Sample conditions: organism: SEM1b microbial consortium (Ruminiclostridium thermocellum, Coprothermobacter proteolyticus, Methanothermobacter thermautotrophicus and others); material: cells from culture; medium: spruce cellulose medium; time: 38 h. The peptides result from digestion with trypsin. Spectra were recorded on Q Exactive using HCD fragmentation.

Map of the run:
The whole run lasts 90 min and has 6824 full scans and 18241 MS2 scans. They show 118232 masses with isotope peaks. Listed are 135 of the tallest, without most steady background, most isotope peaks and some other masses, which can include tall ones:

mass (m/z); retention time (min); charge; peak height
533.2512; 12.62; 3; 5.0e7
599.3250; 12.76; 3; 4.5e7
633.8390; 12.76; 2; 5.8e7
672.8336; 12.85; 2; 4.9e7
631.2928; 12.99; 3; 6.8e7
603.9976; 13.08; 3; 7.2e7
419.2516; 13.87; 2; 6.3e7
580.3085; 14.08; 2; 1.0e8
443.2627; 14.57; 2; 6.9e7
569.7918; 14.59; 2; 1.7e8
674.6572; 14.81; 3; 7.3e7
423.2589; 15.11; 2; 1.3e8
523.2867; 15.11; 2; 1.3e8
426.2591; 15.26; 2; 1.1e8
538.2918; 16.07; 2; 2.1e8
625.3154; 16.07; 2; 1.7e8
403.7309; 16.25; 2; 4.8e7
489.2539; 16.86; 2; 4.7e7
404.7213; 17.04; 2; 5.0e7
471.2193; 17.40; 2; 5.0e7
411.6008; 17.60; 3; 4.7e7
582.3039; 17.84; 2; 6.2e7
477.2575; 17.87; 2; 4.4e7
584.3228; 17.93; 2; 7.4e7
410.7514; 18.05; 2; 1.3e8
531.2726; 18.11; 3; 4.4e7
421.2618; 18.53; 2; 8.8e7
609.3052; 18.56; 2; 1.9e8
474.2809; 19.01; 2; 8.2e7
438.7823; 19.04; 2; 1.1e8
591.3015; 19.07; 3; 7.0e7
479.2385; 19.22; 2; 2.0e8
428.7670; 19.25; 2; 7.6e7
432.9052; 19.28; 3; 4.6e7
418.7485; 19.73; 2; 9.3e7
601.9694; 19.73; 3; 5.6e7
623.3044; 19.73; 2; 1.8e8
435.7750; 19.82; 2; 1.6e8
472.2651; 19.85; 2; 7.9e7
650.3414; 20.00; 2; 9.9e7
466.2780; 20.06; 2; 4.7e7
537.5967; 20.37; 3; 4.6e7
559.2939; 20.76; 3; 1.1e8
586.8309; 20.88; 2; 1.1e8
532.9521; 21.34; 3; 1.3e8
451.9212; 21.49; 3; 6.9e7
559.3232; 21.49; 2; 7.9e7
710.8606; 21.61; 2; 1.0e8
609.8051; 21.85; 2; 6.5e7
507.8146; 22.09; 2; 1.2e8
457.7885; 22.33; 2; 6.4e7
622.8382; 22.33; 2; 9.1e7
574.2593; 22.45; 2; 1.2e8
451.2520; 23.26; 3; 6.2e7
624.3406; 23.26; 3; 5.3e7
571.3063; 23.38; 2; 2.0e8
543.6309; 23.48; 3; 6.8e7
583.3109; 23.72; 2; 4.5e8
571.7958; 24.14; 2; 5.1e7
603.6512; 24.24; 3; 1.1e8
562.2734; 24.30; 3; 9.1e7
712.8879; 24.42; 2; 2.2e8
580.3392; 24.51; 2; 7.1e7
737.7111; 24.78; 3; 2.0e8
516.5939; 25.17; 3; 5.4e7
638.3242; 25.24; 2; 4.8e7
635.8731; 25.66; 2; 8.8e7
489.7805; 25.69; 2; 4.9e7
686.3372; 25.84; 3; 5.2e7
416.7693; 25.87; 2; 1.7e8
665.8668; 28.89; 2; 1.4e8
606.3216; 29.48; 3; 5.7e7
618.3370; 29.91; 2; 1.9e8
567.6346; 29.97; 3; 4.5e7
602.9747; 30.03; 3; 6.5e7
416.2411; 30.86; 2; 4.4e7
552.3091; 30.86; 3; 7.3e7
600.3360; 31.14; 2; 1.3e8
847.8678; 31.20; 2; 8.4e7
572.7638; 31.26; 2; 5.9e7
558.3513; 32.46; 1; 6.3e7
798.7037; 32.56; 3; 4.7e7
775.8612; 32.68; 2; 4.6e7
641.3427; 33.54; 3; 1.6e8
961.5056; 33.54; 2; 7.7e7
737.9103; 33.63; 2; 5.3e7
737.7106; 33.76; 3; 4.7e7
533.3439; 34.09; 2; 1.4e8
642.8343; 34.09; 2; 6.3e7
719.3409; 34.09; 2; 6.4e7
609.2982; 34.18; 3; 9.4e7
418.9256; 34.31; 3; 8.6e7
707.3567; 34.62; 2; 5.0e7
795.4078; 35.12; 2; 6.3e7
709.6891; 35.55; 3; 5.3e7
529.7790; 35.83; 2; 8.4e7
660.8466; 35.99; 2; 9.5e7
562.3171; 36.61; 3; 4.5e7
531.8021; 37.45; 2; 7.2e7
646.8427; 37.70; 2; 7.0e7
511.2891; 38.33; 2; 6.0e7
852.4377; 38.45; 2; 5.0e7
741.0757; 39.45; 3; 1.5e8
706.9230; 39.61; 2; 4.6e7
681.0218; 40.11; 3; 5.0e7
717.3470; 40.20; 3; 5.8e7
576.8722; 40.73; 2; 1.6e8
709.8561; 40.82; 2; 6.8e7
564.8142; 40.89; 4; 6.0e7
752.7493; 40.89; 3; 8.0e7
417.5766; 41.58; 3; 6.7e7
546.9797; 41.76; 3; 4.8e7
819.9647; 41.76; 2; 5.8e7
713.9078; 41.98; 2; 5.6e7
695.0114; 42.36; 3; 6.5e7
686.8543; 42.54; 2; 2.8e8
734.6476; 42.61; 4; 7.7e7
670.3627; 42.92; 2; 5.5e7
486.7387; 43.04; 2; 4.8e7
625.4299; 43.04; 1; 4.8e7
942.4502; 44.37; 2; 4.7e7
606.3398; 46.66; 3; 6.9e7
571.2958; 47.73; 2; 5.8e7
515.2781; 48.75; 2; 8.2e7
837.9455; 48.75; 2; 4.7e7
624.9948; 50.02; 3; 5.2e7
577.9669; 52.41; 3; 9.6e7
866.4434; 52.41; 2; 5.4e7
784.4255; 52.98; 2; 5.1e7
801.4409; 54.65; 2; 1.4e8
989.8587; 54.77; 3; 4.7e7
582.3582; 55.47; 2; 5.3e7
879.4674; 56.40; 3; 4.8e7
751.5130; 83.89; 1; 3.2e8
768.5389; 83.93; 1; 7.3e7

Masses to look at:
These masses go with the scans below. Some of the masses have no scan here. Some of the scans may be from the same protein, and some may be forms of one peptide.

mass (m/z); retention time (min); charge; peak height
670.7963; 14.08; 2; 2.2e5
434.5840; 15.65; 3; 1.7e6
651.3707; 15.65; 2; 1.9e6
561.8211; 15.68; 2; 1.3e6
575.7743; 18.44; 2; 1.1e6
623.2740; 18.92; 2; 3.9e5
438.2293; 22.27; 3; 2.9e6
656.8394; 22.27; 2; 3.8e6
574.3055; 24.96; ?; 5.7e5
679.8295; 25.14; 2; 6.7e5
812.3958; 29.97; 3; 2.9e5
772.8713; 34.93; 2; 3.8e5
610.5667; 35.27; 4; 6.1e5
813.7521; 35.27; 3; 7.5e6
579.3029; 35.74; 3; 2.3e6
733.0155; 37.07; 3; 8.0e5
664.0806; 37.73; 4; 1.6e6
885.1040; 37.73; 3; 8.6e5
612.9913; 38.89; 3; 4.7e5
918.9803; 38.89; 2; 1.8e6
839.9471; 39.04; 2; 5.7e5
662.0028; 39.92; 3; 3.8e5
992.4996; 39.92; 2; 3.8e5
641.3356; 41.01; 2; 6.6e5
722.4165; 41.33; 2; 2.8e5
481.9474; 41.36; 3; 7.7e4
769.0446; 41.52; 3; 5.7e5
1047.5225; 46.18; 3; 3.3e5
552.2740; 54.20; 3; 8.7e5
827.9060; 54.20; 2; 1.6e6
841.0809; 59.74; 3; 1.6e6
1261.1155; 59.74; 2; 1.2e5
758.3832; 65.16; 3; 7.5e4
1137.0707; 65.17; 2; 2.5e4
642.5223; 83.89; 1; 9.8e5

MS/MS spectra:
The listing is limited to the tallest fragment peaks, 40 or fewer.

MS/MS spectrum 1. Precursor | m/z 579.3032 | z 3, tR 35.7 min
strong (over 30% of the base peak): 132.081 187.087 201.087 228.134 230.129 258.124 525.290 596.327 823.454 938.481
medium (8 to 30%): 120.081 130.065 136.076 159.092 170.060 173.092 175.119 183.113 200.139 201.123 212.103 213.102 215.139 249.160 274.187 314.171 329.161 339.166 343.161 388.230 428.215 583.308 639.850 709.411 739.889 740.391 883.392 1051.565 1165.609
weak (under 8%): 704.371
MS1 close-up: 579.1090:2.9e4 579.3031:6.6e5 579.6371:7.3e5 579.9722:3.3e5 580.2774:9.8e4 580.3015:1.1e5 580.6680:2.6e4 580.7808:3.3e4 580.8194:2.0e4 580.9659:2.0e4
Ions assigned: 159.09 (imm(W)) | 173.09 (AE-CO internal) | 175.12 (y_1) | 200.14 (IN-CO internal) | 201.09 (AE internal) | 228.13 (IN internal) | 230.13 (a_2) | 258.12 (b_2) | 274.19 (y_2) | 314.17 (AEI internal) | 329.16 (b_3) | 343.16 (NLD internal) | 388.23 (y_3) | 428.22 (AEIN internal) | 525.29 (y_4) | 583.31 (y_10²⁺) | 596.33 (y_5) | 639.85 (y_11²⁺) | 704.37 (y_12²⁺) | 709.41 (y_6) | 739.89 (y_13²⁺) | 740.39 (y_13²⁺ iso1) | 823.45 (y_7) | 938.48 (y_8) | 1051.57 (y_9) | 1165.61 (y_10)
Possible peptides:
#1 AWAEINLDNIAHNVR | high

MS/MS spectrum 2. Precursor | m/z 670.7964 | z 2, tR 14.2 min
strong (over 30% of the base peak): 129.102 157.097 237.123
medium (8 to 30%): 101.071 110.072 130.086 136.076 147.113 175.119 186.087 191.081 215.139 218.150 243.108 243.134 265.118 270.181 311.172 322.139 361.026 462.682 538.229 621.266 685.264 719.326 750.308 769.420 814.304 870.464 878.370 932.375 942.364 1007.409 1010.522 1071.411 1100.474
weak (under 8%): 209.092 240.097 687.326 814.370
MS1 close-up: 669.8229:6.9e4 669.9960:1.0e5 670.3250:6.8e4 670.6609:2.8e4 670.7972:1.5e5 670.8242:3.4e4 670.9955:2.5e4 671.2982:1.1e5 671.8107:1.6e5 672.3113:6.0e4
Ions assigned: 101.07 (imm(Q)) | 129.10 (a_2) | 157.10 (b_2) | 175.12 (y_1) | 270.18 (b_3) | 462.68 (y_7-H2O²⁺) | 538.23 (y_4) | 621.27 (y_5-CH4SO) | 685.26 (y_5) | 750.31 (y_6-CH4SO) | 814.30 (y_6) | 878.37 (y_7-CH4SO) | 942.36 (y_7) | 1007.41 (y_8-CH4SO) | 1071.41 (y_8)
Possible peptides:
#1 GVLEQEM(+15.99)SM(+15.99)ER | high

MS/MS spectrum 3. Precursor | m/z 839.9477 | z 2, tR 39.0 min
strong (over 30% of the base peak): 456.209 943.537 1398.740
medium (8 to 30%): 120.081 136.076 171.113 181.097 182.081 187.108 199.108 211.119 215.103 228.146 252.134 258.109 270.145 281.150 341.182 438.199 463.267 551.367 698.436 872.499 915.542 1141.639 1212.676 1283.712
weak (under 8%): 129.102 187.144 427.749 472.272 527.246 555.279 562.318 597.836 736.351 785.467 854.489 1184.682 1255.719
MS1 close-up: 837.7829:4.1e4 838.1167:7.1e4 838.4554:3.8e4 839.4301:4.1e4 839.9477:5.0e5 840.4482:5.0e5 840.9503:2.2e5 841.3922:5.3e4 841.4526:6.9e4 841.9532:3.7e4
Ions assigned: 120.08 (imm(F)) | 136.08 (imm(Y)) | 171.11 (PT-CO internal) | 181.10 (PT-H2O internal) | 182.08 (y_1) | 187.11 (DV-CO internal) | 199.11 (PT internal) | 211.12 (b_2-NH3) | 215.10 (DV internal) | 228.15 (b_2) | 252.13 (APT-H2O internal) | 258.11 (AAD internal) | 270.15 (APT internal) | 281.15 (y_2) | 341.18 (APTA internal) | 427.75 (b_8-H2O²⁺) | 456.21 (PTAAD internal) | 463.27 (b_9-H2O²⁺) | 472.27 (b_9²⁺) | 551.37 (b_5) | 555.28 (PTAADV internal) | 562.32 (b_11-H2O²⁺) | 597.84 (b_12-H2O²⁺) | 698.44 (b_6) | 736.35 (y_7) | 785.47 (b_7) | 854.49 (b_8-H2O) | 872.50 (b_8) | 915.54 (a_9) | 943.54 (b_9) | 1141.64 (b_11) | 1184.68 (a_12) | 1212.68 (b_12) | 1255.72 (a_13) | 1283.71 (b_13) | 1398.74 (b_14)
Possible peptides:
#1 ARPLLFSSAPTAADVY | high

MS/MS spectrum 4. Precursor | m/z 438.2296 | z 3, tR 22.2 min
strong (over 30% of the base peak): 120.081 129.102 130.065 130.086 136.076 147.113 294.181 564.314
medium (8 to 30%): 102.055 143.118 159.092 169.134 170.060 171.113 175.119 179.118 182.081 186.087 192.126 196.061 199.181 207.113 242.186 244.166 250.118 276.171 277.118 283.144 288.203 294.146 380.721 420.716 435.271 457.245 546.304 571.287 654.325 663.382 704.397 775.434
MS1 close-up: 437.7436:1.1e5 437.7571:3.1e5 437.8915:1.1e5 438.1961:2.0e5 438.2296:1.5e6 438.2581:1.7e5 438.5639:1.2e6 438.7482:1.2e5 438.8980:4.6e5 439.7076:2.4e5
Ions assigned: 102.06 (imm(E)) | 120.08 (imm(F)) | 129.10 (y_1-H2O) | 130.09 (y_1-NH3) | 136.08 (imm(Y)) | 147.11 (y_1) | 159.09 (imm(W)) | 242.19 (b_2) | 276.17 (y_2-H2O) | 294.18 (y_2) | 457.25 (y_3) | 571.29 (y_4) | 654.33 (b_5-NH3)
Possible peptides:
#1 KLWENANYFK | high

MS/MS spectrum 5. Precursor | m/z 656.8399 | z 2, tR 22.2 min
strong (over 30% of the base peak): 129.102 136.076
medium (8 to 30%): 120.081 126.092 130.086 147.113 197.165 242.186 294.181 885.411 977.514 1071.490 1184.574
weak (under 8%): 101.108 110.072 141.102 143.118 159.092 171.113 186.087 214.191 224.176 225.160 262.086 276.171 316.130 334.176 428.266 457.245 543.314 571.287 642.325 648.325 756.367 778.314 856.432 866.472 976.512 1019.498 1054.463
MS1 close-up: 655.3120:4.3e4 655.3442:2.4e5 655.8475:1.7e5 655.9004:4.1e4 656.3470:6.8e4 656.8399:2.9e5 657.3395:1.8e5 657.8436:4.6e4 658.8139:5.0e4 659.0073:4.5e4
Same neutral mass as scan 4, at another charge and at about the same time. Recurring here: that scan's b_2, y_1, y_2, y_3 and y_4.
Ions assigned: 101.11 (a_1) | 120.08 (imm(F)) | 129.10 (y_1-H2O) | 130.09 (y_1-NH3) | 136.08 (imm(Y)) | 147.11 (y_1) | 159.09 (imm(W)) | 186.09 (NA internal) | 214.19 (a_2) | 224.18 (b_2-H2O) | 225.16 (b_2-NH3) | 242.19 (b_2) | 276.17 (y_2-H2O) | 294.18 (y_2) | 316.13 (WE internal) | 428.27 (b_3) | 457.25 (y_3) | 571.29 (y_4) | 642.33 (y_5) | 648.33 (precursor-NH3²⁺) | 756.37 (y_6) | 856.43 (b_7) | 885.41 (y_7) | 1019.50 (b_8) | 1054.46 (y_8-NH3) | 1071.49 (y_8) | 1184.57 (y_9)
Possible peptides:
#1 KLWENANYFK | high

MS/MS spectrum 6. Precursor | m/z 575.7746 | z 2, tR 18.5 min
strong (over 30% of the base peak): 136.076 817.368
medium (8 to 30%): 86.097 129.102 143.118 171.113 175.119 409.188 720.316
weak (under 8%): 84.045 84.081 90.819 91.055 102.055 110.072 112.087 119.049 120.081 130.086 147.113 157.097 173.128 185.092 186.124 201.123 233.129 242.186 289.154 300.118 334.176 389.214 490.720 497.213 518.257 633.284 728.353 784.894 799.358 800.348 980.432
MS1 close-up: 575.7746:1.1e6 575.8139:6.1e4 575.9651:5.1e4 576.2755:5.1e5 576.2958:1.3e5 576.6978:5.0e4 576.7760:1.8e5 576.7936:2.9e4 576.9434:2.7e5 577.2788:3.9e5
Ions assigned: 84.05 (imm(E-H2O)) | 86.10 (imm(L/I)) | 102.06 (imm(E)) | 112.09 (imm(R-NH3)) | 136.08 (imm(Y)) | 143.12 (a_2) | 157.10 (PS-CO internal) | 171.11 (b_2) | 175.12 (y_1) | 185.09 (PS internal) | 300.12 (PSD internal) | 334.18 (b_3) | 389.21 (y_3) | 409.19 (y_7²⁺) | 490.72 (y_8²⁺) | 518.26 (b_5) | 633.28 (b_6) | 720.32 (y_6) | 799.36 (y_7-H2O) | 800.35 (y_7-NH3) | 817.37 (y_7) | 980.43 (y_8)
Possible peptides:
#1 GLYPSDEVDR | high

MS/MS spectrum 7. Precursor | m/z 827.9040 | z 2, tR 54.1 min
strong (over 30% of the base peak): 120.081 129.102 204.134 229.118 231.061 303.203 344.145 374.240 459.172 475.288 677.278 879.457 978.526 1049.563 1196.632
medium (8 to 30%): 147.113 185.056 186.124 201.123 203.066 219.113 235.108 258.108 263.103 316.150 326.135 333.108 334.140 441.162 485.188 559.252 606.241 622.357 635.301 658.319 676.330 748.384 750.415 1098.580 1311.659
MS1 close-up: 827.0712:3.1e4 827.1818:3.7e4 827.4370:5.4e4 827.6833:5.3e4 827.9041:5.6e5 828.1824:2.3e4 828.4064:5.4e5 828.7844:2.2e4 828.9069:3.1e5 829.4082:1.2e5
Ions assigned: 120.08 (imm(F)) | 129.10 (y_1-H2O) | 147.11 (y_1) | 186.12 (y_2-H2O) | 201.12 (DL-CO internal) | 203.07 (a_2) | 204.13 (y_2) | 219.11 (FA internal) | 229.12 (DL internal) | 231.06 (b_2) | 235.11 (DF-CO internal) | 258.11 (EQ internal) | 263.10 (DF internal) | 303.20 (y_3) | 316.15 (a_3) | 326.14 (b_3-H2O) | 334.14 (DFA internal) | 344.15 (b_3) | 374.24 (y_4) | 441.16 (b_4-H2O) | 459.17 (b_4) | 475.29 (y_5) | 606.24 (b_5) | 622.36 (y_6) | 677.28 (b_6) | 750.42 (y_7) | 879.46 (y_8) | 978.53 (y_9) | 1049.56 (y_10) | 1196.63 (y_11) | 1311.66 (y_12)
Possible peptides:
#1 DDLDFAVEQFTAVGK | high

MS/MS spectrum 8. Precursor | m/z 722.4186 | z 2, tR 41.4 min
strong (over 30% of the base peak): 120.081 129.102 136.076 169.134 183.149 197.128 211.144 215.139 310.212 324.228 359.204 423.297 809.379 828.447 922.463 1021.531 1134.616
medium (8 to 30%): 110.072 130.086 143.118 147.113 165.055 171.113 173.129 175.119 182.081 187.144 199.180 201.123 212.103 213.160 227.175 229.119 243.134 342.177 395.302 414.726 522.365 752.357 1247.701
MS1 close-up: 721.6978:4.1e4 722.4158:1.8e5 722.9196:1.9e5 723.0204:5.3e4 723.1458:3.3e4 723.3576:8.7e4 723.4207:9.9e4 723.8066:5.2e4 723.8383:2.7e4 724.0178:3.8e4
Ions assigned: 136.08 (imm(Y)) | 143.12 (LG-CO internal) | 169.13 (a_2) | 171.11 (LG internal) | 175.12 (y_1) | 183.15 (PI-CO internal) | 197.13 (b_2) | 199.18 (IL-CO internal) | 211.14 (PI internal) | 213.16 (LV internal) | 227.18 (IL internal) | 310.21 (b_3) | 324.23 (PIL internal) | 342.18 (y_3-NH3) | 359.20 (y_3) | 395.30 (a_4) | 423.30 (b_4) | 522.37 (b_5) | 752.36 (y_6) | 809.38 (y_7) | 922.46 (y_8) | 1021.53 (y_9) | 1134.62 (y_10) | 1247.70 (y_11)
Possible peptides:
#1 VPILVLGYTEPSR | high

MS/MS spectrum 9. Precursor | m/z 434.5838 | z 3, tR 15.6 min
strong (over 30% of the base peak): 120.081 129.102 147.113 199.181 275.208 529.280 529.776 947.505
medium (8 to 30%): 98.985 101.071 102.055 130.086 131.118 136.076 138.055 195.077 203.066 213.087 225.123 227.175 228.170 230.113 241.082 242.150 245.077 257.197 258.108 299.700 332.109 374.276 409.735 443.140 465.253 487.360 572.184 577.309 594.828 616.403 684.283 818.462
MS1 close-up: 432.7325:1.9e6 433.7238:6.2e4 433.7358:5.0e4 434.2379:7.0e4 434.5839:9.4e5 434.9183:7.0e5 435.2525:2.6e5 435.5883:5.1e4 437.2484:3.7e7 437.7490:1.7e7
Ions assigned: 101.07 (imm(Q)) | 102.06 (imm(E)) | 129.10 (y_1-H2O) | 130.09 (y_1-NH3) | 147.11 (y_1) | 199.18 (a_2) | 203.07 (SD internal) | 227.18 (b_2) | 228.17 (VK internal) | 230.11 (QE-CO internal) | 242.15 (LQ internal) | 245.08 (DE internal) | 257.20 (y_2-H2O) | 258.11 (QE internal) | 275.21 (y_2) | 299.70 (y_5-H2O²⁺) | 332.11 (ESD internal) | 374.28 (y_3) | 409.74 (y_7²⁺) | 465.25 (y_8-H2O²⁺) | 487.36 (y_4) | 529.28 (y_9-H2O²⁺) | 529.78 (y_9-NH3²⁺) | 594.83 (y_10²⁺) | 616.40 (y_5) | 818.46 (y_7) | 947.51 (y_8)
Possible peptides:
#1 ILQESDELVKK | high

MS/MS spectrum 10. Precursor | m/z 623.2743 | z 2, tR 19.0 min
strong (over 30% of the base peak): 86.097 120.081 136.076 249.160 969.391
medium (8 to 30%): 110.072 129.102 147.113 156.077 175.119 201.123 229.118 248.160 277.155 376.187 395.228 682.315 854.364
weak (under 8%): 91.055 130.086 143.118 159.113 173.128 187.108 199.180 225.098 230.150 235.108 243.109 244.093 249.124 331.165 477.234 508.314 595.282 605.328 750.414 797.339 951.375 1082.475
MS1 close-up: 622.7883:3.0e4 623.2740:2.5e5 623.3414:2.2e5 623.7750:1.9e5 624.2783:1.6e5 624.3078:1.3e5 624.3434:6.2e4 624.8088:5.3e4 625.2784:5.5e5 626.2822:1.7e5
Ions assigned: 86.10 (imm(L/I)) | 120.08 (imm(F)) | 136.08 (imm(Y)) | 175.12 (y_1) | 201.12 (LD-CO internal) | 229.12 (LD internal) | 235.11 (FS internal) | 249.16 (a_2) | 277.16 (b_2) | 595.28 (y_5) | 682.32 (y_6) | 797.34 (y_7) | 854.36 (y_8) | 951.38 (y_9-H2O) | 969.39 (y_9) | 1082.48 (y_10)
Possible peptides:
#1 YLDGDSGFSER | high

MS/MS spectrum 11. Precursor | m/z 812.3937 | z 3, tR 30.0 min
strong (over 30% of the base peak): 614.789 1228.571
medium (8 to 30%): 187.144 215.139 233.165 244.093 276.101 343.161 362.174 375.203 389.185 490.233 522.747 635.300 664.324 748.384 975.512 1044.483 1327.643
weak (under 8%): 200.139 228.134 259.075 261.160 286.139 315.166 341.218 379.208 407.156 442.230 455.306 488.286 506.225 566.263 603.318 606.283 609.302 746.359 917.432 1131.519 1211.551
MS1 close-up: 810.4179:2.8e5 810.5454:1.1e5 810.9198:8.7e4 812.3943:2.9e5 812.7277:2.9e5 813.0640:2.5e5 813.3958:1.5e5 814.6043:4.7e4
Ions assigned: 187.14 (a_2) | 215.14 (b_2) | 244.09 (GGE internal) | 276.10 (M(+15.99)Q internal) | 286.14 (GEV internal) | 343.16 (GGEV internal) | 362.17 (b_3) | 379.21 (y_3) | 389.19 (IM(+15.99)Q internal) | 407.16 (YGGE internal) | 490.23 (b_4) | 522.75 (y_9²⁺) | 566.26 (y_10²⁺) | 603.32 (b_5) | 609.30 (y_5) | 614.79 (y_11²⁺) | 664.32 (y_12²⁺) | 746.36 (y_6) | 1044.48 (y_9) | 1131.52 (y_10) | 1211.55 (y_11-NH3) | 1228.57 (y_11) | 1327.64 (y_12)
Possible peptides:
#1 TIM(+15.99)QLYGGEVVPSPSNHTEFGR | high

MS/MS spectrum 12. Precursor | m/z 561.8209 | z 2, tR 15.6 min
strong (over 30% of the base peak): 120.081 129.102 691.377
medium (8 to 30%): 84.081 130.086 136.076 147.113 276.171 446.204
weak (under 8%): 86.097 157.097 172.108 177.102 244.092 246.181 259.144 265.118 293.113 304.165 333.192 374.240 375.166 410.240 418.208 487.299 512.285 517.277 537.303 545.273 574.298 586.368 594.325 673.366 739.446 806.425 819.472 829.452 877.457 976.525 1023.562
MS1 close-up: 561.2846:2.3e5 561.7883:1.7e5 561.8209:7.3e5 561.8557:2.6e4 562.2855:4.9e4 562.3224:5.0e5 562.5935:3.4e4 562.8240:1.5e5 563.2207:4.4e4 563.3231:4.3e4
Ions assigned: 84.08 (imm(K-NH3)) | 120.08 (imm(F)) | 129.10 (a_2) | 130.09 (y_1-NH3) | 136.08 (imm(Y)) | 147.11 (y_1) | 157.10 (b_2) | 246.18 (y_2) | 276.17 (a_3) | 304.17 (b_3) | 333.19 (GFK internal) | 374.24 (y_4) | 375.17 (PGYG internal) | 410.24 (y_8²⁺) | 446.20 (PGYGA internal) | 512.29 (y_10²⁺) | 537.30 (y_5) | 545.27 (PGYGAV internal) | 594.33 (y_6) | 691.38 (y_7) | 806.43 (b_8) | 819.47 (y_8) | 877.46 (b_9) | 976.53 (b_10) | 1023.56 (y_10)
Possible peptides:
#1 VGFKPGYGAVK | high

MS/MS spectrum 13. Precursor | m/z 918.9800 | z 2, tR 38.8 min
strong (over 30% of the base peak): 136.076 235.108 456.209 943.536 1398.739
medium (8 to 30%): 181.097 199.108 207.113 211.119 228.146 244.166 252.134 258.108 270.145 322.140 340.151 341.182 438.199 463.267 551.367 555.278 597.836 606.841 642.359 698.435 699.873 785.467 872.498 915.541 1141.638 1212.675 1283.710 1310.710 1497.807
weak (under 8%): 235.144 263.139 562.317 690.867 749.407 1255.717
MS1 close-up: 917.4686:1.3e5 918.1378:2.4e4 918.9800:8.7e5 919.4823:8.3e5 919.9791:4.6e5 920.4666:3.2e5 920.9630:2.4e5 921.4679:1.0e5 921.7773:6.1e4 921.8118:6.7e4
Relative to scan 3, the neutral mass is about 158.06 Da heavier. Recurring here: that scan's b_6, b_7, b_8, b_9, b_11, b_12, b_13 and b_14. Shifted by that mass: scan 3's y_1 to 340.15 (y_3 here).
Ions assigned: 136.08 (imm(Y)) | 181.10 (PT-H2O internal) | 199.11 (PT internal) | 207.11 (FS-CO internal) | 211.12 (b_2-NH3) | 228.15 (b_2) | 235.11 (FS internal) | 235.14 (VY-CO internal) | 252.13 (APT-H2O internal) | 258.11 (AAD internal) | 263.14 (VY internal) | 270.15 (APT internal) | 322.14 (y_3-H2O) | 340.15 (y_3) | 341.18 (APTA internal) | 456.21 (PTAAD internal) | 463.27 (b_9-H2O²⁺) | 551.37 (b_5) | 555.28 (PTAADV internal) | 562.32 (b_11-H2O²⁺) | 597.84 (b_12-H2O²⁺) | 606.84 (b_12²⁺) | 642.36 (b_13²⁺) | 690.87 (b_14-H2O²⁺) | 698.44 (b_6) | 699.87 (b_14²⁺) | 749.41 (b_15²⁺) | 785.47 (b_7) | 872.50 (b_8) | 915.54 (a_9) | 943.54 (b_9) | 1141.64 (b_11) | 1212.68 (b_12) | 1255.72 (a_13) | 1283.71 (b_13) | 1398.74 (b_14) | 1497.81 (b_15)
Possible peptides:
#1 ARPLLFSSAPTAADVYAS | high

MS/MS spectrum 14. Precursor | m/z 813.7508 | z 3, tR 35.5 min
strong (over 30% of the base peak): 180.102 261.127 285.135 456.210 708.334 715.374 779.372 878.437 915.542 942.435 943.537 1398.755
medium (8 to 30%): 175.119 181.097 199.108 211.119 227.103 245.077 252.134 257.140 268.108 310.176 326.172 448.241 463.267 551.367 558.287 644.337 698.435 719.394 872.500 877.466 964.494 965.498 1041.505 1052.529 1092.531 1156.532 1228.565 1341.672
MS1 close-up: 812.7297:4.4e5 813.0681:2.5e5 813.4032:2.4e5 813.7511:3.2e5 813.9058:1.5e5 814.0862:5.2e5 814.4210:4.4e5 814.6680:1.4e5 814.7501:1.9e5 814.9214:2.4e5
Relative to scan 13, the neutral mass is about 602.29 Da heavier. Recurring here: scan 13's b_5, b_6, b_8 and b_9. Moved by the same mass: that scan's y_3 to 942.44 (y_8 here).
Ions assigned: 175.12 (y_1) | 211.12 (b_2-NH3) | 456.21 (PTAAD internal) | 463.27 (b_9-H2O²⁺) | 551.37 (b_5) | 644.34 (y_6-CH4SO) | 698.44 (b_6) | 708.33 (y_6) | 715.37 (y_7-CH4SO) | 779.37 (y_7) | 872.50 (b_8) | 878.44 (y_8-CH4SO) | 915.54 (a_9) | 942.44 (y_8) | 943.54 (b_9) | 1041.51 (y_9) | 1092.53 (y_10-CH4SO) | 1156.53 (y_10)
Possible peptides:
#1 ARPLLFSSAPTAADVYASM(+15.99)EAVR | fairly high

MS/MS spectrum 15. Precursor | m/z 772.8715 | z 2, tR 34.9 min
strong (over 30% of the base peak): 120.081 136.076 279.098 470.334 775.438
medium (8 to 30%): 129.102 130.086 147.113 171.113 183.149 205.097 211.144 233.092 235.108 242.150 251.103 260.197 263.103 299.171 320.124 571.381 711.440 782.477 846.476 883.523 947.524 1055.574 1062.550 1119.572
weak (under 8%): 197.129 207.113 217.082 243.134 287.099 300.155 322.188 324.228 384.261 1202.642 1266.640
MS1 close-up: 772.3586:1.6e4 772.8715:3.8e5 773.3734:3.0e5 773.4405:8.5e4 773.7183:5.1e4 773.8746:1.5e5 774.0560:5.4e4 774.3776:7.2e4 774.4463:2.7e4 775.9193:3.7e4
Ions assigned: 120.08 (imm(F)) | 129.10 (y_1-H2O) | 130.09 (y_1-NH3) | 136.08 (imm(Y)) | 147.11 (y_1) | 183.15 (PL-CO internal) | 205.10 (FG internal) | 211.14 (PL internal) | 217.08 (DT internal) | 235.11 (DF-CO internal) | 251.10 (a_2) | 260.20 (y_2) | 263.10 (DF internal) | 279.10 (b_2) | 320.12 (DFG internal) | 324.23 (PLL internal) | 470.33 (y_4) | 571.38 (y_5) | 711.44 (y_7-CH4SO) | 775.44 (y_7) | 782.48 (y_8-CH4SO) | 846.48 (y_8) | 883.52 (y_9-CH4SO) | 947.52 (y_9) | 1055.57 (y_11-CH4SO) | 1062.55 (y_10) | 1119.57 (y_11) | 1202.64 (y_12-CH4SO) | 1266.64 (y_12)
Possible peptides:
#1 YDFGDTAGM(+15.99)TPLLK | high

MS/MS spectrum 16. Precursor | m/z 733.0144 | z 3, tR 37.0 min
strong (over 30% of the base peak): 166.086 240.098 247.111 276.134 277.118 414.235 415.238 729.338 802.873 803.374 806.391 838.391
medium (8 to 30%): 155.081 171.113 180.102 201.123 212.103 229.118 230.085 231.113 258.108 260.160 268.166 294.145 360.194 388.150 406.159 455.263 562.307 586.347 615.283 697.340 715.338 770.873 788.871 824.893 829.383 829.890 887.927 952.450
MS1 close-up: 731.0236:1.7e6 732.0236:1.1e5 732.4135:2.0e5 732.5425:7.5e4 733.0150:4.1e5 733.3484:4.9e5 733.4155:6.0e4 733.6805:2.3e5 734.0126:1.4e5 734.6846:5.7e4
Ions assigned: 166.09 (y_1) | 171.11 (AV internal) | 201.12 (IS internal) | 229.12 (DL internal) | 240.10 (EQ-H2O internal) | 247.11 (b_2) | 258.11 (EQ internal) | 276.13 (y_2-H2O) | 277.12 (y_2-NH3) | 294.15 (y_2) | 360.19 (b_3) | 406.16 (y_3-NH3) | 615.28 (b_11²⁺) | 729.34 (b_13²⁺) | 802.87 (b_14²⁺) | 803.37 (b_14²⁺ iso1) | 829.38 (b_15-H2O²⁺) | 829.89 (b_15-H2O²⁺ iso1) | 838.39 (b_15²⁺) | 887.93 (b_16²⁺) | 952.45 (b_17²⁺)
Possible peptides:
#1 VM(+15.99)ISATHSRDDLDFAVEQF | high

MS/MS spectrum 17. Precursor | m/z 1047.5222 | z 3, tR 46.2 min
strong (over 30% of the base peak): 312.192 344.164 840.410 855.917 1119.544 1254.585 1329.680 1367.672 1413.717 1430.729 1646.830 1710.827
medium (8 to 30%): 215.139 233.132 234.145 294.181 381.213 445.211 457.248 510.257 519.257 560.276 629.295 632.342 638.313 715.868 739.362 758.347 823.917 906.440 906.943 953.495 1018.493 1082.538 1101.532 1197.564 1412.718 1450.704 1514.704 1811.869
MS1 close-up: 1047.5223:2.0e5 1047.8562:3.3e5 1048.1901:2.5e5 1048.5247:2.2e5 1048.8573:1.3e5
Ions assigned: 215.14 (IT internal) | 234.15 (y_2) | 294.18 (TPI-H2O internal) | 312.19 (TPI internal) | 344.16 (PVM(+15.99) internal) | 381.21 (y_3) | 445.21 (TPVM(+15.99) internal) | 457.25 (PVM(+15.99)I internal) | 510.26 (y_4) | 519.26 (b_5) | 560.28 (b_11²⁺) | 629.30 (PVM(+15.99)IGD internal) | 632.34 (b_6) | 638.31 (y_5) | 715.87 (b_14²⁺) | 739.36 (y_6) | 823.92 (y_15-CH4SO²⁺) | 840.41 (y_7) | 855.92 (y_15²⁺) | 906.44 (y_16²⁺) | 906.94 (y_16²⁺ iso1) | 953.50 (y_8) | 1018.49 (b_10) | 1082.54 (y_9) | 1101.53 (b_11-H2O) | 1119.54 (b_11) | 1197.56 (y_10) | 1254.59 (y_11) | 1329.68 (b_13) | 1367.67 (y_12) | 1412.72 (b_14-H2O) | 1413.72 (b_14-H2O iso1) | 1430.73 (b_14) | 1450.70 (y_13-CH4SO) | 1514.70 (y_13) | 1646.83 (y_15-CH4SO) | 1710.83 (y_15) | 1811.87 (y_16)
Possible peptides:
#1 KAGFDLGNSQTPITPVM(+15.99)IGDEITTQEFSK | high

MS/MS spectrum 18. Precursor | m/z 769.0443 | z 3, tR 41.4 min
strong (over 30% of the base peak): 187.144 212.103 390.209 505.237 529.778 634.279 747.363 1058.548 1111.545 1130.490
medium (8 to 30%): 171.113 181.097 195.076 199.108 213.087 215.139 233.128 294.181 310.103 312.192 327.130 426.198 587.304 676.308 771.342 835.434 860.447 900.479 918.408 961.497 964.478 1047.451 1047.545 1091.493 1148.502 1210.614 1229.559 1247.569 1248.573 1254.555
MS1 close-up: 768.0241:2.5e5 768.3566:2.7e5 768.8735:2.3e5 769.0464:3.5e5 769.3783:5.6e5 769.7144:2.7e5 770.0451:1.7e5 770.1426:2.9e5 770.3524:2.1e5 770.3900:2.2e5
Ions assigned: 171.11 (PT-CO internal) | 181.10 (PT-H2O internal) | 187.14 (TL-CO internal) | 199.11 (PT internal) | 215.14 (TL internal) | 294.18 (PTL-H2O internal) | 312.19 (PTL internal) | 390.21 (y_4) | 505.24 (y_5) | 529.78 (y_10²⁺) | 634.28 (y_6) | 747.36 (y_7) | 771.34 (b_8) | 860.45 (y_8) | 918.41 (b_9) | 961.50 (y_9) | 1047.45 (b_10) | 1058.55 (y_10) | 1130.49 (b_11-H2O) | 1148.50 (b_11) | 1229.56 (b_12-H2O) | 1247.57 (b_12) | 1248.57 (b_12 iso1)
Possible peptides:
#1 ADAYGHGVFETVPTLLEN(+0.98)GASR | high

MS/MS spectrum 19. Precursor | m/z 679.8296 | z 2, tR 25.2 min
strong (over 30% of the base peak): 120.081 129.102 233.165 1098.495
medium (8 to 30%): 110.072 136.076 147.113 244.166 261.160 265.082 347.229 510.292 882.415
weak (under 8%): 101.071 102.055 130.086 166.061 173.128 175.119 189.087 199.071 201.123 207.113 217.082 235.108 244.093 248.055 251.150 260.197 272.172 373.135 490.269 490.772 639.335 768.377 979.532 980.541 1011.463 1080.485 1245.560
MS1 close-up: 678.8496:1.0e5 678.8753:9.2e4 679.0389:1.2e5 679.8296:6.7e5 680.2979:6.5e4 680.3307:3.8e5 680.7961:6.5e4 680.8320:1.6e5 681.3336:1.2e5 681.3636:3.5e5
Ions assigned: 102.06 (imm(E)) | 120.08 (imm(F)) | 129.10 (y_1-H2O) | 130.09 (y_1-NH3) | 136.08 (imm(Y)) | 147.11 (y_1) | 173.13 (SL-CO internal) | 189.09 (SE-CO internal) | 199.07 (SE-H2O internal) | 201.12 (SL internal) | 207.11 (FS-CO internal) | 217.08 (SE internal) | 233.17 (a_2) | 235.11 (FS internal) | 244.09 (EN internal) | 260.20 (y_2) | 261.16 (b_2) | 347.23 (y_3) | 373.14 (ENE internal) | 510.29 (y_4) | 639.34 (y_5) | 768.38 (y_6) | 882.42 (y_7) | 1011.46 (y_8) | 1080.49 (y_9-H2O) | 1098.50 (y_9) | 1245.56 (y_10)
Possible peptides:
#1 LFSENEEYSLK | high

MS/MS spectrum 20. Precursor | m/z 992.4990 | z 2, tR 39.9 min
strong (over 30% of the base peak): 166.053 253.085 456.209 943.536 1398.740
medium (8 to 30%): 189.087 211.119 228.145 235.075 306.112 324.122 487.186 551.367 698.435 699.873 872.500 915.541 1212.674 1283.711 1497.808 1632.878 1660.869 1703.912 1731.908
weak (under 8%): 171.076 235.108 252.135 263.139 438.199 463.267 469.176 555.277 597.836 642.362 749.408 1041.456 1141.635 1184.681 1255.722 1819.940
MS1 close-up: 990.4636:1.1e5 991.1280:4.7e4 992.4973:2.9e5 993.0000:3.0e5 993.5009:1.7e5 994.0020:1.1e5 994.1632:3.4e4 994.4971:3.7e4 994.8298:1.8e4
Compared with scan 14, the neutral mass is about 455.25 Da lighter. The peaks in common include scan 14's b_5, b_6, b_8 and b_9. Moved by the same mass: scan 14's y_6 to 253.09 (y_2 here), y_7 to 324.12 (y_3 here), y_8 to 487.19 (y_4 here).
Ions assigned: 166.05 (y_1) | 189.09 (y_2-CH4SO) | 211.12 (b_2-NH3) | 228.15 (b_2) | 235.08 (y_2-H2O) | 235.11 (FS internal) | 253.09 (y_2) | 263.14 (VY internal) | 306.11 (y_3-H2O) | 324.12 (y_3) | 456.21 (PTAAD internal) | 463.27 (b_9-H2O²⁺) | 469.18 (y_4-H2O) | 487.19 (y_4) | 551.37 (b_5) | 555.28 (PTAADV internal) | 597.84 (b_12-H2O²⁺) | 642.36 (b_13²⁺) | 698.44 (b_6) | 699.87 (b_14²⁺) | 749.41 (b_15²⁺) | 872.50 (b_8) | 915.54 (a_9) | 943.54 (b_9) | 1041.46 (y_10) | 1141.64 (b_11) | 1184.68 (a_12) | 1212.67 (b_12) | 1255.72 (a_13) | 1283.71 (b_13) | 1398.74 (b_14) | 1497.81 (b_15) | 1632.88 (a_16) | 1660.87 (b_16) | 1703.91 (a_17) | 1731.91 (b_17)
Possible peptides:
#1 ARPLLFSSAPTAADVYASM(+15.99) | high

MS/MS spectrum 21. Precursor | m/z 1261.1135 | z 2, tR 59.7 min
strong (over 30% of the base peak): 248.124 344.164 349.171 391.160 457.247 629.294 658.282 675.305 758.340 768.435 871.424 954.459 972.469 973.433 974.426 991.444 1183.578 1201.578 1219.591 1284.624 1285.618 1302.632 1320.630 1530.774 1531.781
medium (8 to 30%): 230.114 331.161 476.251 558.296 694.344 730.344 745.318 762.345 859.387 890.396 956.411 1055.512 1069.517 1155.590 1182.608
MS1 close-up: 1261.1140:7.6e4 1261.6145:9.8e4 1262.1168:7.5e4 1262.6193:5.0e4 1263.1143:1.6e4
Ions assigned: 230.11 (y_2-H2O) | 248.12 (y_2) | 331.16 (y_3-H2O) | 344.16 (PVM(+15.99) internal) | 349.17 (y_3) | 391.16 (b_4) | 457.25 (PVM(+15.99)I internal) | 629.29 (PVM(+15.99)IGD internal) | 658.28 (b_7-NH3) | 675.31 (b_7) | 745.32 (b_8-NH3) | 762.35 (b_8) | 890.40 (b_9) | 973.43 (b_10-H2O) | 974.43 (b_10-NH3) | 991.44 (b_10) | 1155.59 (y_11-CH4SO) | 1183.58 (b_12-H2O) | 1201.58 (b_12) | 1219.59 (y_11) | 1284.62 (b_13-H2O) | 1285.62 (b_13-NH3) | 1302.63 (b_13) | 1320.63 (y_12) | 1530.77 (y_14) | 1531.78 (y_14 iso1)
Possible peptides:
#1 AGFDLGNSQTPITPVM(+15.99)IGDEITTQ | fairly high

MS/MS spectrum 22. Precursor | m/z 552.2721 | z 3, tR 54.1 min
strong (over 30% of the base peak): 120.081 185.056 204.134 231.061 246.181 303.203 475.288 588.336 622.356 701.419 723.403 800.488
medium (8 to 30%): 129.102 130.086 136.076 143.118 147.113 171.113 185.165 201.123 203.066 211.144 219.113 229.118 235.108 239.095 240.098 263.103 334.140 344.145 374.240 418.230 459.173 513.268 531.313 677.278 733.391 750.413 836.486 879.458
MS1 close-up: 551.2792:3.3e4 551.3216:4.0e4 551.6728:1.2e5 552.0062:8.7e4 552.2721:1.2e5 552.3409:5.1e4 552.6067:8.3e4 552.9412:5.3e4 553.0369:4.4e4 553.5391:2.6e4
Same neutral mass as scan 7, at another charge and at about the same time. Recurring here: that scan's y_1, y_2, y_3, y_4, y_5, y_6, y_7 and y_8.
Ions assigned: 120.08 (imm(F)) | 129.10 (y_1-H2O) | 130.09 (y_1-NH3) | 143.12 (AV-CO internal) | 147.11 (y_1) | 171.11 (AV internal) | 201.12 (DL-CO internal) | 203.07 (a_2) | 204.13 (y_2) | 219.11 (FA internal) | 229.12 (DL internal) | 231.06 (b_2) | 235.11 (DF-CO internal) | 263.10 (DF internal) | 303.20 (y_3) | 334.14 (DFA internal) | 344.15 (b_3) | 374.24 (y_4) | 459.17 (b_4) | 475.29 (y_5) | 622.36 (y_6) | 677.28 (b_6) | 733.39 (y_7-NH3) | 750.41 (y_7) | 879.46 (y_8)
Possible peptides:
#1 DDLDFAVEQFTAVGK | high

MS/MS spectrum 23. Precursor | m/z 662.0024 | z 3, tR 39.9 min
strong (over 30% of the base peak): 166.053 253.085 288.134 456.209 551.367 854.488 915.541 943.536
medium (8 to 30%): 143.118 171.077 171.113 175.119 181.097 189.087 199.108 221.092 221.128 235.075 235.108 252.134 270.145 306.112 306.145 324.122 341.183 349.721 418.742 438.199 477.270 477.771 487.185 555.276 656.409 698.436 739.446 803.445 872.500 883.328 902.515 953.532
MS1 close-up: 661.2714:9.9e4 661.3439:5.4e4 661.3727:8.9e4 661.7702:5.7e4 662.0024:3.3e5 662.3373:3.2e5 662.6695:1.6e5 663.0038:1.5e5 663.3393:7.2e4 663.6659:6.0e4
The same neutral mass as scan 20, at another charge and at about the same time. Shared peaks include scan 20's b_5, b_6, b_8, b_9, y_1, y_2, y_3 and y_4.
Ions assigned: 166.05 (y_1) | 171.11 (PT-CO internal) | 181.10 (PT-H2O internal) | 189.09 (y_2-CH4SO) | 199.11 (PT internal) | 235.08 (y_2-H2O) | 235.11 (FS internal) | 252.13 (APT-H2O internal) | 253.09 (y_2) | 270.15 (APT internal) | 306.11 (y_3-H2O) | 324.12 (y_3) | 341.18 (APTA internal) | 349.72 (b_6²⁺) | 456.21 (PTAAD internal) | 487.19 (y_4) | 551.37 (b_5) | 555.28 (PTAADV internal) | 698.44 (b_6) | 854.49 (b_8-H2O) | 872.50 (b_8) | 915.54 (a_9) | 943.54 (b_9)
Possible peptides:
#1 ARPLLFSSAPTAADVYASM(+15.99) | fairly high

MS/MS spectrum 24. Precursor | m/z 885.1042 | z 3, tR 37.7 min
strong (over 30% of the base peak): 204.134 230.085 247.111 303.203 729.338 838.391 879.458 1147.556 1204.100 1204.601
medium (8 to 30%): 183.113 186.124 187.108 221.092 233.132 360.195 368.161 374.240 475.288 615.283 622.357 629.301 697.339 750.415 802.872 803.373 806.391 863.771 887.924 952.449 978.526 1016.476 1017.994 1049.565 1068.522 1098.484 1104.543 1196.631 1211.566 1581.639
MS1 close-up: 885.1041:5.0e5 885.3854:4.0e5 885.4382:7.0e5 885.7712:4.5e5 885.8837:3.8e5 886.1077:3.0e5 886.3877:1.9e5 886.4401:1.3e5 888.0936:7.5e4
Against scan 16, the neutral mass is about 456.27 Da heavier. Shared peaks include that scan's b_2, b_3, b_11²⁺, b_13²⁺, b_14²⁺, b_15²⁺, b_16²⁺ and b_17²⁺. Moved by the same mass: scan 16's y_1 to 622.36 (y_6 here), y_2 to 750.42 (y_7 here).
Ions assigned: 183.11 (b_2-CH4SO) | 186.12 (y_2-H2O) | 187.11 (y_2-NH3) | 204.13 (y_2) | 247.11 (b_2) | 303.20 (y_3) | 360.20 (b_3) | 374.24 (y_4) | 475.29 (y_5) | 615.28 (b_11²⁺) | 622.36 (y_6) | 729.34 (b_13²⁺) | 750.42 (y_7) | 802.87 (b_14²⁺) | 803.37 (b_14²⁺ iso1) | 838.39 (b_15²⁺) | 863.77 (precursor-CH4SO³⁺) | 879.46 (y_8) | 887.92 (b_16²⁺) | 952.45 (b_17²⁺) | 978.53 (y_9) | 1016.48 (b_18²⁺) | 1017.99 (y_18²⁺) | 1049.57 (y_10) | 1068.52 (y_19²⁺) | 1147.56 (y_21²⁺) | 1196.63 (y_11) | 1204.10 (y_22²⁺) | 1204.60 (y_22²⁺ iso1)
Possible peptides:
#1 VM(+15.99)ISATHSRDDLDFAVEQFTAVGK | high

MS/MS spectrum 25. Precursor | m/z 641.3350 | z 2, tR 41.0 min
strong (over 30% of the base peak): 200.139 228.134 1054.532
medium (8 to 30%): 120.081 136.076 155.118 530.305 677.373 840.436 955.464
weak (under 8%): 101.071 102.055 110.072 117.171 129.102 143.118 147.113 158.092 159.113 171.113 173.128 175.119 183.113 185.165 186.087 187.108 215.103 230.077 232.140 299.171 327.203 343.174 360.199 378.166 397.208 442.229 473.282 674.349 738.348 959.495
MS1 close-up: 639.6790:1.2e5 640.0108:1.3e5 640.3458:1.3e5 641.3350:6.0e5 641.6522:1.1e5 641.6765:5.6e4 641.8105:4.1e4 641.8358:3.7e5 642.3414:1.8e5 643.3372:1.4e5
Ions assigned: 101.07 (imm(Q)) | 120.08 (imm(F)) | 136.08 (imm(Y)) | 143.12 (GL-CO internal) | 158.09 (y_1-NH3) | 171.11 (GL internal) | 175.12 (y_1) | 186.09 (QG internal) | 187.11 (VD-CO internal) | 200.14 (a_2) | 215.10 (VD internal) | 228.13 (b_2) | 232.14 (y_2) | 299.17 (GLQ internal) | 327.20 (b_3) | 343.17 (y_3-NH3) | 360.20 (y_3) | 378.17 (VDY internal) | 442.23 (b_4) | 473.28 (y_4) | 530.31 (y_5) | 677.37 (y_6) | 840.44 (y_7) | 955.46 (y_8) | 1054.53 (y_9)
Possible peptides:
#1 (+57.02)-GIVDYFGLQGR | medium

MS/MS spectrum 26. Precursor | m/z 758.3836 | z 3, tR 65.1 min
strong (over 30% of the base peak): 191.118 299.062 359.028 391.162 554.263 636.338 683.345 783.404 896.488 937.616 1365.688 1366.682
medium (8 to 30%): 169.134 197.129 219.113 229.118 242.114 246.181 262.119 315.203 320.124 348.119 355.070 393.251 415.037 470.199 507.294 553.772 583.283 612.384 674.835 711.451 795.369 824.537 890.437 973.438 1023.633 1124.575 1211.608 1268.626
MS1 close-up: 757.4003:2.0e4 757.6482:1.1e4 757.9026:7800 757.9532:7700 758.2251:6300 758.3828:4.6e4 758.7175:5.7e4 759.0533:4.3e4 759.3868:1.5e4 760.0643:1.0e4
Ions assigned: 191.12 (a_2) | 197.13 (y_3²⁺) | 219.11 (b_2) | 242.11 (PGS internal) | 246.18 (y_2) | 262.12 (NF internal) | 320.12 (FDG internal) | 391.16 (FEN internal) | 393.25 (y_3) | 470.20 (PGSGGN internal) | 507.29 (y_4) | 636.34 (y_5) | 674.84 (y_13-NH3²⁺) | 683.35 (y_13²⁺) | 783.40 (y_6) | 795.37 (b_8) | 890.44 (b_9-H2O) | 896.49 (y_7) | 1124.58 (y_10) | 1211.61 (y_11) | 1268.63 (y_12) | 1365.69 (y_13) | 1366.68 (y_13 iso1)
Possible peptides:
#1 AFGSLFDGIPGSGGNLFENFVK | high

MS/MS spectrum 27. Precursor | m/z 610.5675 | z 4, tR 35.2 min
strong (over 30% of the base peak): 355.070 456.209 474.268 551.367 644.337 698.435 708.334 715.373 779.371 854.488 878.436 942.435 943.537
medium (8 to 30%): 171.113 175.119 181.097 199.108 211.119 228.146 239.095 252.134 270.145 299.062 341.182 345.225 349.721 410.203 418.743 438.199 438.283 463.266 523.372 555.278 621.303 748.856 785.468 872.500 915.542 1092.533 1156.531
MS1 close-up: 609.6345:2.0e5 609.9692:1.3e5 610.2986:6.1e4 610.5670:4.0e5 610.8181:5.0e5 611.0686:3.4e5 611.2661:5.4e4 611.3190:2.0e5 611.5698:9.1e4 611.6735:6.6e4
The same neutral mass as scan 14, at another charge and at about the same time. Shared peaks include scan 14's b_6, b_8, b_9, y_1, y_6, y_7, y_8 and y_10.
Ions assigned: 171.11 (AV internal) | 175.12 (y_1) | 181.10 (PT-H2O internal) | 199.11 (PT internal) | 211.12 (b_2-NH3) | 228.15 (b_2) | 252.13 (APT-H2O internal) | 270.15 (APT internal) | 341.18 (APTA internal) | 345.23 (y_3) | 349.72 (b_6²⁺) | 438.28 (b_4) | 456.21 (PTAAD internal) | 463.27 (b_9-H2O²⁺) | 474.27 (y_4) | 523.37 (a_5) | 551.37 (b_5) | 555.28 (PTAADV internal) | 621.30 (y_5) | 644.34 (y_6-CH4SO) | 698.44 (b_6) | 708.33 (y_6) | 715.37 (y_7-CH4SO) | 748.86 (y_14²⁺) | 779.37 (y_7) | 785.47 (b_7) | 854.49 (b_8-H2O) | 872.50 (b_8) | 878.44 (y_8-CH4SO) | 915.54 (a_9) | 942.44 (y_8) | 943.54 (b_9) | 1092.53 (y_10-CH4SO) | 1156.53 (y_10)
Possible peptides:
#1 ARPLLFSSAPTAADVYASM(+15.99)EAVR | high

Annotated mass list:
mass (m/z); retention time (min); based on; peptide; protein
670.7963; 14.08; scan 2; GVLEQEM(+15.99)SM(+15.99)ER; trpB2
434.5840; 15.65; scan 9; ILQESDELVKK; COPRO5265_1289
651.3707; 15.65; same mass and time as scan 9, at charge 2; ILQESDELVKK; COPRO5265_1289
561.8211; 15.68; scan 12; VGFKPGYGAVK; alr
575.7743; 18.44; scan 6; GLYPSDEVDR; alr
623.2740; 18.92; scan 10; YLDGDSGFSER; Radical SAM domain protein (A3DJZ3)
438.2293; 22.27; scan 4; KLWENANYFK; COPRO5265_1289
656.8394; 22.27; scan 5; KLWENANYFK; COPRO5265_1289
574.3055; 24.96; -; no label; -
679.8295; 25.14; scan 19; LFSENEEYSLK; Radical SAM domain protein (A3DJZ3)
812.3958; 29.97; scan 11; TIM(+15.99)QLYGGEVVPSPSNHTEFGR; trpB2
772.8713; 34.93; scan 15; YDFGDTAGM(+15.99)TPLLK; trpB2
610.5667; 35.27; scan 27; ARPLLFSSAPTAADVYASM(+15.99)EAVR; COPRO5265_1289
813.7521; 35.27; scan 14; ARPLLFSSAPTAADVYASM(+15.99)EAVR; COPRO5265_1289
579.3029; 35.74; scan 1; AWAEINLDNIAHNVR; alr
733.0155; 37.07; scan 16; VM(+15.99)ISATHSRDDLDFAVEQF; COPRO5265_1289
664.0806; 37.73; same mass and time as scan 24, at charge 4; VM(+15.99)ISATHSRDDLDFAVEQFTAVGK; COPRO5265_1289
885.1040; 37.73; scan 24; VM(+15.99)ISATHSRDDLDFAVEQFTAVGK; COPRO5265_1289
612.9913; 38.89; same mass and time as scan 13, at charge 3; ARPLLFSSAPTAADVYAS; COPRO5265_1289
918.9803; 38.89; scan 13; ARPLLFSSAPTAADVYAS; COPRO5265_1289
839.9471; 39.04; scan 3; ARPLLFSSAPTAADVY; COPRO5265_1289
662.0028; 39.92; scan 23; ARPLLFSSAPTAADVYASM(+15.99); COPRO5265_1289
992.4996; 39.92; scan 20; ARPLLFSSAPTAADVYASM(+15.99); COPRO5265_1289
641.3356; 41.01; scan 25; (+57.02)-GIVDYFGLQGR (uncertain); COPRO5265_1289, if the peptide is right
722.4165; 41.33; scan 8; VPILVLGYTEPSR; alr
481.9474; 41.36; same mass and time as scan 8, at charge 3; VPILVLGYTEPSR; alr
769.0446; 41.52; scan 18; ADAYGHGVFETVPTLLEN(+0.98)GASR; alr
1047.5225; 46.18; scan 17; KAGFDLGNSQTPITPVM(+15.99)IGDEITTQEFSK; COPRO5265_1289
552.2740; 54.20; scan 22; DDLDFAVEQFTAVGK; COPRO5265_1289
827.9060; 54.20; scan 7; DDLDFAVEQFTAVGK; COPRO5265_1289
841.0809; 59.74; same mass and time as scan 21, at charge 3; AGFDLGNSQTPITPVM(+15.99)IGDEITTQ; COPRO5265_1289
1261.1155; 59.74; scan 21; AGFDLGNSQTPITPVM(+15.99)IGDEITTQ; COPRO5265_1289
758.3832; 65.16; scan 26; AFGSLFDGIPGSGGNLFENFVK; Radical SAM domain protein (A3DJZ3)
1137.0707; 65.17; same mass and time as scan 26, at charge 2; AFGSLFDGIPGSGGNLFENFVK; Radical SAM domain protein (A3DJZ3)
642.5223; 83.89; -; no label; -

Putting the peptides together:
- Scans 1, 6, 8, 12 and 18: 5 peptides of Alanine racemase (alr, L7VMM1, Thermoclostridium stercorarium). These scans cover residues 19-33, 51-72, 91-103, 149-159 and 241-250 of its 403 residues.
- Scans 2, 11 and 15: 3 peptides of Tryptophan synthase beta chain 2 (trpB2, O27520, Methanothermobacter thermautotrophicus). These scans cover residues 49-59, 170-191 and 305-318 of its 429 residues.
- Scans 3, 4, 5, 7, 9, 13, 14, 16, 17, 20, 21, 22, 23, 24 and 27: 11 peptides of 8-amino-7-oxononanoate synthase (COPRO5265_1289, B5Y9Z4, Coprothermobacter proteolyticus). These scans cover residues 262-304, 309-337 and 363-386 of its 393 residues. Scan 25 may belong here too.
- Scans 10, 19 and 26: 3 peptides of Radical SAM domain protein (Cthe_3076, A3DJZ3, Acetivibrio thermocellus). These scans cover residues 30-40, 75-96 and 118-128 of its 430 residues.